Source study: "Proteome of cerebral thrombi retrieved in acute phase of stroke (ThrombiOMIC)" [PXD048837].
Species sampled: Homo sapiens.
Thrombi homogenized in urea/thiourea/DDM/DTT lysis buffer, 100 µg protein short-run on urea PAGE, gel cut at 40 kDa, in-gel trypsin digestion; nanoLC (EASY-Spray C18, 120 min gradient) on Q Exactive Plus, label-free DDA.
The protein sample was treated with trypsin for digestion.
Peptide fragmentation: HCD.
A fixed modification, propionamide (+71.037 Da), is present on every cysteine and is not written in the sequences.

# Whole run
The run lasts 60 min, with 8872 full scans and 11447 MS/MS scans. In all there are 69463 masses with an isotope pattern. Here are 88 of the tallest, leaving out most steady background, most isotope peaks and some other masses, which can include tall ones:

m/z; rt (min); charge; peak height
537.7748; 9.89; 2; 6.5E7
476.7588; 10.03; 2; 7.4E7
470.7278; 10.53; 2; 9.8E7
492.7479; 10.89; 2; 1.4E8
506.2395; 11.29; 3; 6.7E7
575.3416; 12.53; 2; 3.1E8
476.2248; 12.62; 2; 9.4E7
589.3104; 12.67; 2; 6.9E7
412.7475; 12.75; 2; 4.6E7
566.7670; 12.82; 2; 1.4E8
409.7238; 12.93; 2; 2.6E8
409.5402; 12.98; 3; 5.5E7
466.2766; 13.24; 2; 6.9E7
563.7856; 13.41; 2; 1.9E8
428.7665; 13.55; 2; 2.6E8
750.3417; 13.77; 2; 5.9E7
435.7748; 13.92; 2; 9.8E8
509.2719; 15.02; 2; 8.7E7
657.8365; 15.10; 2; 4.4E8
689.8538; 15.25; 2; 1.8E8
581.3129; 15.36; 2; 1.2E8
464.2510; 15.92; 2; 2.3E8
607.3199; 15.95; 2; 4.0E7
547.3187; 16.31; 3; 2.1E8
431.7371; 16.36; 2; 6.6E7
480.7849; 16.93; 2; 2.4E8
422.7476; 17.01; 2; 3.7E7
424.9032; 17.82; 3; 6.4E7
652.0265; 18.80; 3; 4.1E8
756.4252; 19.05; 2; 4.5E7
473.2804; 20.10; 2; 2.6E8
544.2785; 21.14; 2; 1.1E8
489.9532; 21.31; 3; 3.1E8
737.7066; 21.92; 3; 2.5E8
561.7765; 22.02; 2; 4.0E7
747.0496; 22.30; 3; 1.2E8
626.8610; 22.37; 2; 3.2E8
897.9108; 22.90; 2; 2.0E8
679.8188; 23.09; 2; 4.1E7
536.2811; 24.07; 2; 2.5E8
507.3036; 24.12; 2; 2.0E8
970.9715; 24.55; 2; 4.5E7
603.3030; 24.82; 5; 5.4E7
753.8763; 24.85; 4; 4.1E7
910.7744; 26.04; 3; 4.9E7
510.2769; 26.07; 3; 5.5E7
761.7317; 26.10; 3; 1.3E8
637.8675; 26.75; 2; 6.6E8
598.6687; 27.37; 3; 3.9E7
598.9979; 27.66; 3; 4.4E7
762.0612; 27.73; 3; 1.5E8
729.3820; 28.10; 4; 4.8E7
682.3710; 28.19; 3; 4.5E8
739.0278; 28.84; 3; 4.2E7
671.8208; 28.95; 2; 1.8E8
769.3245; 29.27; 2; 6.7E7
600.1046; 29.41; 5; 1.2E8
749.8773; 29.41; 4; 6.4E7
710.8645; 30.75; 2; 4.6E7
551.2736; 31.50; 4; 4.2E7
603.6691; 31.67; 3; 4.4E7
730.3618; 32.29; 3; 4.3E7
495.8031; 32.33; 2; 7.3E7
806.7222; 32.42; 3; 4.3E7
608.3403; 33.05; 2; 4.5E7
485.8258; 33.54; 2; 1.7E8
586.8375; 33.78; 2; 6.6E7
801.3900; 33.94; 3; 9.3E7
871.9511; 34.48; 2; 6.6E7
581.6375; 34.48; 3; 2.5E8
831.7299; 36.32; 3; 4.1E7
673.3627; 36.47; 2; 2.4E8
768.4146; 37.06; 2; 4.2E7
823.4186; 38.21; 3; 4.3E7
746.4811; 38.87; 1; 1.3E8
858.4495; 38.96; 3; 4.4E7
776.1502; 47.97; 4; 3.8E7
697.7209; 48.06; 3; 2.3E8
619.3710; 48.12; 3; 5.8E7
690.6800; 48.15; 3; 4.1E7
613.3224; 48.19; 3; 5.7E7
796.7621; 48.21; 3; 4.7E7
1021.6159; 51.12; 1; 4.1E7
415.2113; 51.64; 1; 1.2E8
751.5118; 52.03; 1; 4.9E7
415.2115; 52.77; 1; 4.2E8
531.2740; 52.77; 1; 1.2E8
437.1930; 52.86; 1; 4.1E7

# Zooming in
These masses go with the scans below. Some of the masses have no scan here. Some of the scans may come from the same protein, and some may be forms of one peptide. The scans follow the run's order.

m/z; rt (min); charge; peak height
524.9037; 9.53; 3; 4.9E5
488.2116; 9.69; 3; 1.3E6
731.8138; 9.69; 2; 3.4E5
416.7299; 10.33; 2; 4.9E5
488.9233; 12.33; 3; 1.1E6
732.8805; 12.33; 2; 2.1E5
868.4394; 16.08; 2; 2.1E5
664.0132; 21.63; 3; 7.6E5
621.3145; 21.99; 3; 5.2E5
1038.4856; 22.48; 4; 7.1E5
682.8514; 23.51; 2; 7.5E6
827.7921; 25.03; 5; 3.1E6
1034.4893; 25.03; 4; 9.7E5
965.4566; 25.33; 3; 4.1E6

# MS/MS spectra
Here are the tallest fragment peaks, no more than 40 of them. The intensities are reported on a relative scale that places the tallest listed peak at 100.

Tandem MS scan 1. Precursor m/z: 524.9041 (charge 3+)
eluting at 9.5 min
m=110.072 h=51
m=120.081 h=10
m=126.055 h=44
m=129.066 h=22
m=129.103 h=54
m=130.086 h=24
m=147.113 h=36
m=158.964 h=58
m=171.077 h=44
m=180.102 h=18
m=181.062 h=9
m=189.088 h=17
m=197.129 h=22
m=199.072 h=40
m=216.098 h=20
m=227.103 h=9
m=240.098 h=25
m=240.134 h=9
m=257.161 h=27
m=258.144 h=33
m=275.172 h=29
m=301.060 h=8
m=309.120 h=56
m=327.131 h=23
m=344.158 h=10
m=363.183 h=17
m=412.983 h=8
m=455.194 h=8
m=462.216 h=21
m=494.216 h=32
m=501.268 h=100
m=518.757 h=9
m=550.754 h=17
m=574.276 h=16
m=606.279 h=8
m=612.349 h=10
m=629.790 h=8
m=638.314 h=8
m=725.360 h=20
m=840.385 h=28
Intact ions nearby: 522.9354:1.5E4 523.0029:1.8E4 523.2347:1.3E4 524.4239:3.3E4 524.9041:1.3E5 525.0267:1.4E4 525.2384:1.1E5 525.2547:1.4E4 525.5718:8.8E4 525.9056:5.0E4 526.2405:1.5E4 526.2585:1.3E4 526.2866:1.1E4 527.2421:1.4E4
Identified fragments: 110.072 = imm H; 129.103 = y1-H2O; 130.086 = y1-NH3; 147.113 = y1; 189.088 = a2; 199.072 = b2-H2O; 216.098 = internal SQ; 227.103 = internal PE; 257.161 = y2-H2O; 258.144 = y2-NH3; 275.172 = y2; 327.131 = b3-H2O; 344.158 = internal SQQ; 363.183 = y6(2+); 455.194 = b4-H2O; 462.216 = y8-CH4SO(2+); 494.216 = y8(2+); 501.268 = y4; 518.757 = y9-CH4SO(2+); 550.754 = y9(2+); 606.279 = y10-NH3(2+); 725.360 = y6; 840.385 = y7
Assignment: ESQQLM[Oxidation]DSHPEQK - 99%
From: Spectrin beta chain, erythrocytic (SPTB, P11277)

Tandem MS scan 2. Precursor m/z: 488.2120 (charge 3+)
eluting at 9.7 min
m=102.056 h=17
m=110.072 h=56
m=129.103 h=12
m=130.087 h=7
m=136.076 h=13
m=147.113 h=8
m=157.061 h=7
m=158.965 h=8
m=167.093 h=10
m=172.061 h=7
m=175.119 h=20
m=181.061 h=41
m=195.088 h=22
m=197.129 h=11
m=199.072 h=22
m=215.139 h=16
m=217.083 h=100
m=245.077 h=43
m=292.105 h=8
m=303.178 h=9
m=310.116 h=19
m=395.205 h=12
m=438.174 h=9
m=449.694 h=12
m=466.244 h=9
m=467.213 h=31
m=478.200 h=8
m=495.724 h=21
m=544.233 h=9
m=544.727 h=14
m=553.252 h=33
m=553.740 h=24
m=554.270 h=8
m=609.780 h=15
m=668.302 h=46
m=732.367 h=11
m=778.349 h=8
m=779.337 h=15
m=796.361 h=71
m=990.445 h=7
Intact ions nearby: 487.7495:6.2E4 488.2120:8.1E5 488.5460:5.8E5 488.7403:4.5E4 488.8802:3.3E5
Identified fragments: 102.056 = imm E; 110.072 = imm H; 136.076 = imm Y; 167.093 = internal GH-CO; 175.119 = y1; 195.088 = internal GH; 217.083 = a2; 245.077 = b2; 303.178 = y2; 310.116 = internal DGH; 438.174 = internal DGHQ; 466.244 = y3; 467.213 = y7(2+); 495.724 = y8(2+); 544.233 = y9-H2O(2+); 544.727 = y9-NH3(2+); 609.780 = y10(2+); 668.302 = y5; 778.349 = y6-H2O; 779.337 = y6-NH3; 796.361 = y6; 990.445 = y8
Assignment: DEIDGHQDSYQR - 99%
From: Spectrin beta chain, erythrocytic (SPTB, P11277)

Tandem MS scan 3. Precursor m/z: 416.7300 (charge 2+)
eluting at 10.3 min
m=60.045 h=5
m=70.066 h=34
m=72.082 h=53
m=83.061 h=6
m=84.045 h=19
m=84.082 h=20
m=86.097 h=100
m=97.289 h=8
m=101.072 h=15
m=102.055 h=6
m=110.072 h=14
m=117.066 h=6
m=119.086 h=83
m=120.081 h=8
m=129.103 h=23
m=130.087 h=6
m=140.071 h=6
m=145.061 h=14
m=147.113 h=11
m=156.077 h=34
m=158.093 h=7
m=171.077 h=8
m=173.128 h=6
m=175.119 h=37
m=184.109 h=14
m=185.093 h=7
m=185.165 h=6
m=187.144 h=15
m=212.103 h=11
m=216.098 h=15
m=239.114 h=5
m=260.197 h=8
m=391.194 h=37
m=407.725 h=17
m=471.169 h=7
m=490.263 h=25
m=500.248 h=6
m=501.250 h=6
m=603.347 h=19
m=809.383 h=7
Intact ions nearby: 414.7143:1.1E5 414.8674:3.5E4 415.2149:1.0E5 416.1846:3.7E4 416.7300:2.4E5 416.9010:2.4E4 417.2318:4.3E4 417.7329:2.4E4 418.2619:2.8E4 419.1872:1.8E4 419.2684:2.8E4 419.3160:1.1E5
Identified fragments: 60.045 = imm S; 72.082 = imm V; 84.045 = imm E-H2O; 86.097 = imm L/I; 101.072 = a1; 102.055 = imm E; 158.093 = y1-NH3; 175.119 = y1; 212.103 = b2-H2O; 391.194 = y3; 407.725 = parent-H2O(2+); 490.263 = y4; 603.347 = y5
Assignment: QTLVSER - 95%
From: Spectrin beta chain, erythrocytic (SPTB, P11277)

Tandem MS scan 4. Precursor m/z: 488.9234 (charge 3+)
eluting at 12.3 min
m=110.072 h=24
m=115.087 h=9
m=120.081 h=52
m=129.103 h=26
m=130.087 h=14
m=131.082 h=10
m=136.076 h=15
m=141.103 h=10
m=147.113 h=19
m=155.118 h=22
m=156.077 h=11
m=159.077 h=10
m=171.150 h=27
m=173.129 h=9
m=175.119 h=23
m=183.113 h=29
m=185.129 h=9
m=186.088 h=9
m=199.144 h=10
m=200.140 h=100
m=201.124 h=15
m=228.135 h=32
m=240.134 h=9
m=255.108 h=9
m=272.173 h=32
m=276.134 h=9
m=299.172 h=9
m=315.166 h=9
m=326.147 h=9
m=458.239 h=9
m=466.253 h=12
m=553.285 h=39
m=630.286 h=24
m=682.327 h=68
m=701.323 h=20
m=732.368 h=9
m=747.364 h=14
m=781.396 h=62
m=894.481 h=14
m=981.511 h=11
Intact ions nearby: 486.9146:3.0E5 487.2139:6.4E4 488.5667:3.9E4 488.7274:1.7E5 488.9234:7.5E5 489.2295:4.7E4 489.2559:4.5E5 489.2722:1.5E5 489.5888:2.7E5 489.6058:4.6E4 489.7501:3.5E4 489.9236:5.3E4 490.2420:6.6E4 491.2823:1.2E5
Identified fragments: 110.072 = imm H; 173.129 = internal SL-CO; 175.119 = y1; 183.113 = internal SL-H2O; 185.129 = internal LA; 186.088 = internal AN; 200.140 = a2; 201.124 = internal SL; 228.135 = b2; 272.173 = y2; 299.172 = b3; 315.166 = internal NSL; 466.253 = y4; 553.285 = y5; 682.327 = y6; 781.396 = y7; 894.481 = y8; 981.511 = y9
Assignment: NLAANSLVESGHPR - 99%
From: Spectrin beta chain, erythrocytic (SPTB, P11277)

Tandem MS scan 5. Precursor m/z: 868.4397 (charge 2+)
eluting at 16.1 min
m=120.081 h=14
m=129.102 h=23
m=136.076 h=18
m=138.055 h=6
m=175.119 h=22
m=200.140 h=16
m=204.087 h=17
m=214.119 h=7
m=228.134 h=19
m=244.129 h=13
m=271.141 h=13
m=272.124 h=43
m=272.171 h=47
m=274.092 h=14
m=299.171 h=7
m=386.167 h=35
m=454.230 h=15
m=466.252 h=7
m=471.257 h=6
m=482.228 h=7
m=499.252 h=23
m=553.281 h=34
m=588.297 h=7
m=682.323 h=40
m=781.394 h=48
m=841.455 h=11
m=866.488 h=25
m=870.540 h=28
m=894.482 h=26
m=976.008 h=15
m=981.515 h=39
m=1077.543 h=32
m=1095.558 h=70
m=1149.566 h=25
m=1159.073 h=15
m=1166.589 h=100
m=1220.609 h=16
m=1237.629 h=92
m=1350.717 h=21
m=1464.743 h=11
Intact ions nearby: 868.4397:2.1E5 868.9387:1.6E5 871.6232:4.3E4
Against scan 4, this peptide measures about 271.12 Da heavier. Shared peaks include scan 4's y1, y2, y4, y5, y6, y7, y8 and y9. Shifted by that mass: scan 4's b2 to 499.252 (b5 here).
Identified fragments: 175.119 = y1; 200.140 = internal NL-CO; 214.119 = internal VN; 228.134 = internal NL; 244.129 = a3; 271.141 = internal GVN; 272.124 = b3; 272.171 = y2; 299.171 = internal NLA; 386.167 = b4; 466.252 = y4; 471.257 = a5; 482.228 = b5-NH3; 499.252 = b5; 553.281 = y5; 682.323 = y6; 781.394 = y7; 894.482 = y8; 981.515 = y9; 1077.543 = y10-H2O; 1095.558 = y10; 1149.566 = y11-NH3; 1166.589 = y11; 1220.609 = y12-NH3; 1237.629 = y12; 1350.717 = y13; 1464.743 = y14
Assignment: DGVNLAANSLVESGHPR - 99%
From: Spectrin beta chain, erythrocytic (SPTB, P11277)

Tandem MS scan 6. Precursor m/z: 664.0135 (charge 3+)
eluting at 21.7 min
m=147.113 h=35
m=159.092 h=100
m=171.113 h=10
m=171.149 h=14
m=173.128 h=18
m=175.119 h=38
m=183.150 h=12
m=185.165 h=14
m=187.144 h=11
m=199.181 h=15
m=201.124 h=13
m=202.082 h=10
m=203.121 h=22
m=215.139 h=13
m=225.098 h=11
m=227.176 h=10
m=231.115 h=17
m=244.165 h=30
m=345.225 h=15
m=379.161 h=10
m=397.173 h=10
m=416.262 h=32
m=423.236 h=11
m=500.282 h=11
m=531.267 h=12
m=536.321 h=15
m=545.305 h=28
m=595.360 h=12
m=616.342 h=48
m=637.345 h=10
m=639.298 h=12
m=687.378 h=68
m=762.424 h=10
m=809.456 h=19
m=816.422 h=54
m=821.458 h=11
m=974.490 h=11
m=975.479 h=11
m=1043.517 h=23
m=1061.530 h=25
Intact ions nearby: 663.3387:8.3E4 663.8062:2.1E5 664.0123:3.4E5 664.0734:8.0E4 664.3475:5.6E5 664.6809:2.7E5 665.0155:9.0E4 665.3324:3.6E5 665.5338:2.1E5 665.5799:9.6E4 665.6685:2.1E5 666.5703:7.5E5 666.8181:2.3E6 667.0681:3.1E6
Identified fragments: 171.113 = internal GI; 173.128 = internal SL-CO; 175.119 = y1; 187.144 = a2; 201.124 = internal SL; 215.139 = b2; 345.225 = y3; 397.173 = internal PPDS; 416.262 = y4; 423.236 = b4; 531.267 = b10(2+); 536.321 = b5; 545.305 = y5; 616.342 = y6; 639.298 = internal PPDSLE; 687.378 = y7; 816.422 = y8; 974.490 = b9; 1043.517 = b10-H2O; 1061.530 = b10
Assignment: TLAHLEPPDSLEAAEAGIR - 99%
From: Spectrin beta chain, erythrocytic (SPTB, P11277)

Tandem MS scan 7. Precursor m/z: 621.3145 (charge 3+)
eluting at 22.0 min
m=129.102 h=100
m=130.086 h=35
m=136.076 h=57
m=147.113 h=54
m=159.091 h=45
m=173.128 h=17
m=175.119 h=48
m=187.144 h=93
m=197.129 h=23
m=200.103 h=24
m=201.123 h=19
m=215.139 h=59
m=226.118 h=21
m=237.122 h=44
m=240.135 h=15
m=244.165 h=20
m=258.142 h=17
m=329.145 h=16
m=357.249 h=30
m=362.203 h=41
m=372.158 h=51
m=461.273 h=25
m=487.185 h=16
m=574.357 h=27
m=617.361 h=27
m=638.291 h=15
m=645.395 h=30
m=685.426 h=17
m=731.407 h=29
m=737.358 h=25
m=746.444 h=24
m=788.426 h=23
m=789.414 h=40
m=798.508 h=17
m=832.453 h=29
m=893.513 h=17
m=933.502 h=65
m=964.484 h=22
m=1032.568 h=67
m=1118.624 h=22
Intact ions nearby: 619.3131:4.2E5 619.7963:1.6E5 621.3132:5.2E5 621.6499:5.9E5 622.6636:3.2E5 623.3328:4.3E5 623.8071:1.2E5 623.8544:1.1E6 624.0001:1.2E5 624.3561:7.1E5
Identified fragments: 129.102 = y1-H2O; 130.086 = y1-NH3; 147.113 = y1; 197.129 = a2; 258.142 = y2-NH3; 362.203 = y3; 372.158 = b3; 461.273 = y4; 487.185 = b4; 574.357 = y5; 645.395 = y6; 746.444 = y7; 893.513 = y8; 1118.624 = y10
Assignment: [Gln->pyro-Glu]-QLM[Oxidation]DEKPQFTALVSQK - 99%
From: Spectrin beta chain, erythrocytic (SPTB, P11277)

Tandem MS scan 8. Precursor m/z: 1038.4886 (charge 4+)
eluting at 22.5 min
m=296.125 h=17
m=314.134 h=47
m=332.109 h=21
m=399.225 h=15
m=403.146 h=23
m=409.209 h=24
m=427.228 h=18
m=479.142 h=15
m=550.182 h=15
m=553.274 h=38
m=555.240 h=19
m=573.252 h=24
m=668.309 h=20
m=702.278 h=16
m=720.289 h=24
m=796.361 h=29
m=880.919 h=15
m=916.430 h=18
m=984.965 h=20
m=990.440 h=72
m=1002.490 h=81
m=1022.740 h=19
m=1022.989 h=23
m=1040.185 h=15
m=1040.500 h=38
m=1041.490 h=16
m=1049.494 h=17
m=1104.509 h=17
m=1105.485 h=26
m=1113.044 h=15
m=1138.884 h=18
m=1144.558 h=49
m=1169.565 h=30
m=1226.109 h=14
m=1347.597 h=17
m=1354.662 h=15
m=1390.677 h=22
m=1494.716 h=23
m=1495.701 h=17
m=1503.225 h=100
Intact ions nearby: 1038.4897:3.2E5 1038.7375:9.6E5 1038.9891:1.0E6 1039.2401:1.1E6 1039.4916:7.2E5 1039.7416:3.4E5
Compared with scan 2, the neutral mass is about 2688.31 Da heavier. Shared peaks include that scan's y5, y6 and y8.
Identified fragments: 296.125 = internal PES-H2O; 314.134 = internal PES; 332.109 = internal SED; 403.146 = internal ASED; 553.274 = y4; 555.240 = b6-H2O; 573.252 = b6; 668.309 = y5; 702.278 = b7-H2O; 720.289 = b7; 796.361 = y6; 880.919 = y15(2+); 916.430 = y16(2+); 984.965 = y17(2+); 990.440 = y8; 1002.490 = y26(3+); 1040.185 = y27(3+); 1104.509 = y19-NH3(2+); 1144.558 = y30(3+); 1169.565 = y20(2+); 1226.109 = y21(2+); 1347.597 = y11; 1354.662 = y23(2+); 1494.716 = y26-NH3(2+); 1503.225 = y26(2+)
Assignment: AVASEDM[Oxidation]PESLPEAEQLLQQHAGIKDEIDGHQDSYQR - 90%
From: Spectrin beta chain, erythrocytic (SPTB, P11277)

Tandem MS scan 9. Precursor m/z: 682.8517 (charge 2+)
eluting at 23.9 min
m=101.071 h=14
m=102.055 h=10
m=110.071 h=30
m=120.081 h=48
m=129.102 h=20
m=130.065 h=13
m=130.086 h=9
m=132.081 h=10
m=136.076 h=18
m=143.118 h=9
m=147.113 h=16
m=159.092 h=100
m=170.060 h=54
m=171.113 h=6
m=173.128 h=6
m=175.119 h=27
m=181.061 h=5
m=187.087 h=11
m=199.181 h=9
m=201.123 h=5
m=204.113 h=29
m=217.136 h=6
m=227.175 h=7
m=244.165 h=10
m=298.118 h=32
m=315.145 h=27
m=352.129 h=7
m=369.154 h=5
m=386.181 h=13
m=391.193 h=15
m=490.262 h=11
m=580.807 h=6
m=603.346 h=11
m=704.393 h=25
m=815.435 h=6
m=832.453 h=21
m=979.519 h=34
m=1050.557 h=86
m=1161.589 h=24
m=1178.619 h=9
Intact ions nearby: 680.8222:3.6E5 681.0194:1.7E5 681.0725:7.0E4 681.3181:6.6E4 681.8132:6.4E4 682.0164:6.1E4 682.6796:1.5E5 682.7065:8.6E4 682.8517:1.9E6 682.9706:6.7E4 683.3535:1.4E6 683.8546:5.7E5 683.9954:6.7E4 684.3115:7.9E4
Relative to scan 3, the neutral mass is about 532.24 Da heavier. Shared peaks include that scan's y1, y3, y4 and y5.
Identified fragments: 101.071 = imm Q; 102.055 = imm E; 120.081 = imm F; 159.092 = imm W; 175.119 = y1; 298.118 = b2-NH3; 315.145 = b2; 369.154 = b3-NH3; 386.181 = b3; 391.193 = y3; 490.262 = y4; 580.807 = y10-H2O(2+); 603.346 = y5; 704.393 = y6; 832.453 = y7; 979.519 = y8; 1050.557 = y9; 1161.589 = y10-NH3; 1178.619 = y10
Assignment: WQAFQTLVSER - 99%
From: Spectrin beta chain, erythrocytic (SPTB, P11277)

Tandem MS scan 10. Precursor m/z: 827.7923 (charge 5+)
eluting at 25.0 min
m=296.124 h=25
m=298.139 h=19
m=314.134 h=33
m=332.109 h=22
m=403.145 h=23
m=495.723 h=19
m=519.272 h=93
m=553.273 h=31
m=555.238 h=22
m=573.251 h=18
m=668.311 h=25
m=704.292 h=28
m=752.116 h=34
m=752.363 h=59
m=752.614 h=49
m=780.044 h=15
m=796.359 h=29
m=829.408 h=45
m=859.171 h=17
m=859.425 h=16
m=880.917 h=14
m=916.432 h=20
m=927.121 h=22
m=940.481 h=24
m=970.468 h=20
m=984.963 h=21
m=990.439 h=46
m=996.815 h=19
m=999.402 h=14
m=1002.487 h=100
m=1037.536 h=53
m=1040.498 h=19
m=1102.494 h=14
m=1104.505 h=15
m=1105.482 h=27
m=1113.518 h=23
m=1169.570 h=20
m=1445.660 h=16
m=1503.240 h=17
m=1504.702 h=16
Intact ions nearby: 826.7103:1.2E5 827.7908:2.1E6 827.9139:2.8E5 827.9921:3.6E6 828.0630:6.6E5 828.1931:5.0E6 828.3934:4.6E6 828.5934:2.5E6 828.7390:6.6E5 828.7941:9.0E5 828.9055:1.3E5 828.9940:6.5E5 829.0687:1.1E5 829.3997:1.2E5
Compared with scan 8, the neutral mass is about 16.00 Da lighter. The peaks in common include that scan's y4, y6, y8, y15(2+), y16(2+), y17(2+), y20(2+) and y26(3+). Moved by the same mass: scan 8's b7 to 704.292.
Identified fragments: 296.124 = internal PES-H2O; 298.139 = internal PEA; 314.134 = internal PES; 332.109 = internal SED; 403.145 = internal ASED; 495.723 = y8(2+); 553.273 = y4; 555.238 = b6-H2O; 573.251 = b6; 704.292 = b7; 780.044 = y20(3+); 796.359 = y6; 880.917 = y15(2+); 916.432 = y16(2+); 927.121 = y24(3+); 984.963 = y17(2+); 990.439 = y8; 999.402 = b10-H2O; 1002.487 = y26(3+); 1104.505 = y19-NH3(2+); 1169.570 = y20(2+)
Assignment: AVASEDMPESLPEAEQLLQQHAGIKDEIDGHQDSYQR - 90%
From: Spectrin beta chain, erythrocytic (SPTB, P11277)

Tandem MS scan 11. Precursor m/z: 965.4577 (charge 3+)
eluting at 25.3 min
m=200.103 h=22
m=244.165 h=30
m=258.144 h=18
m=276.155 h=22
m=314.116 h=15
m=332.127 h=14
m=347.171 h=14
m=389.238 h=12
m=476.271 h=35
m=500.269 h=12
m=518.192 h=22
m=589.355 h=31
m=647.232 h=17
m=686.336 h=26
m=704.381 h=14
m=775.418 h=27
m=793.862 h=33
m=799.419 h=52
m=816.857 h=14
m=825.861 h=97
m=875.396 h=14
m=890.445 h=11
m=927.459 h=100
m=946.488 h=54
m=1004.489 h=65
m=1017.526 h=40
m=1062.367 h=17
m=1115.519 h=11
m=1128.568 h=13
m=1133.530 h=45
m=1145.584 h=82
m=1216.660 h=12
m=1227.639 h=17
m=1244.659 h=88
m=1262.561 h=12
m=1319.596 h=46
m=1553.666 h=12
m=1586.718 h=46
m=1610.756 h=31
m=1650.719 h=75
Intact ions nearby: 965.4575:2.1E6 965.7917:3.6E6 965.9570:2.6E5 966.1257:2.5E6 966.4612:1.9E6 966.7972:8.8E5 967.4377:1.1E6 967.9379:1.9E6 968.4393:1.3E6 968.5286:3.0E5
Identified fragments: 200.103 = internal AQ; 258.144 = b2; 276.155 = y2; 314.116 = internal PSM[Oxidation]-H2O; 332.127 = internal PSM[Oxidation]; 347.171 = internal FAQ; 389.238 = y3; 476.271 = y4; 500.269 = b4; 518.192 = internal PSM[Oxidation]GE; 589.355 = y5; 647.232 = internal PSM[Oxidation]GEE; 686.336 = b6; 704.381 = y6; 775.418 = y7; 793.862 = y16-CH4SO(2+); 799.419 = b7; 816.857 = y16-H2O(2+); 825.861 = y16(2+); 875.396 = y17(2+); 890.445 = y8; 946.488 = b8; 1004.489 = y10; 1017.526 = b9; 1115.519 = y11-H2O; 1133.530 = y11; 1145.584 = b10; 1216.660 = a11; 1244.659 = b11; 1319.596 = y13; 1553.666 = y15; 1586.718 = y16-CH4SO; 1650.719 = y16
Assignment: KEELGELFAQVPSM[Oxidation]GEEGGDADLSIEK - 99%
From: Spectrin beta chain, erythrocytic (SPTB, P11277)

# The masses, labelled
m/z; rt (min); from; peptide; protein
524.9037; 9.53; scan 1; ESQQLM[Oxidation]DSHPEQK; SPTB
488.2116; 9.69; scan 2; DEIDGHQDSYQR; SPTB
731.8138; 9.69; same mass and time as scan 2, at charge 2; DEIDGHQDSYQR; SPTB
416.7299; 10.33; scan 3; QTLVSER; SPTB
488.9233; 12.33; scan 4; NLAANSLVESGHPR; SPTB
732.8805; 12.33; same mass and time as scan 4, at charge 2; NLAANSLVESGHPR; SPTB
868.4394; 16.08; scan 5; DGVNLAANSLVESGHPR; SPTB
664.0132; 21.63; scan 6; TLAHLEPPDSLEAAEAGIR; SPTB
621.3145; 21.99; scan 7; [Gln->pyro-Glu]-QLM[Oxidation]DEKPQFTALVSQK; SPTB
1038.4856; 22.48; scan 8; AVASEDM[Oxidation]PESLPEAEQLLQQHAGIKDEIDGHQDSYQR; SPTB
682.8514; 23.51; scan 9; WQAFQTLVSER; SPTB
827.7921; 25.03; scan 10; AVASEDMPESLPEAEQLLQQHAGIKDEIDGHQDSYQR; SPTB
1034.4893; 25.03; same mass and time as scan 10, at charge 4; AVASEDMPESLPEAEQLLQQHAGIKDEIDGHQDSYQR; SPTB
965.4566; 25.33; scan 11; KEELGELFAQVPSM[Oxidation]GEEGGDADLSIEK; SPTB

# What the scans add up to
- Scans 1, 2, 3, 4, 5, 6, 7, 8, 9, 10 and 11: 10 peptides of Spectrin beta chain, erythrocytic (SPTB, P11277). These scans cover residues 905-921, 936-946, 1017-1029, 1083-1119, 1190-1208, 1338-1353 and 1432-1458 of its 2137 residues.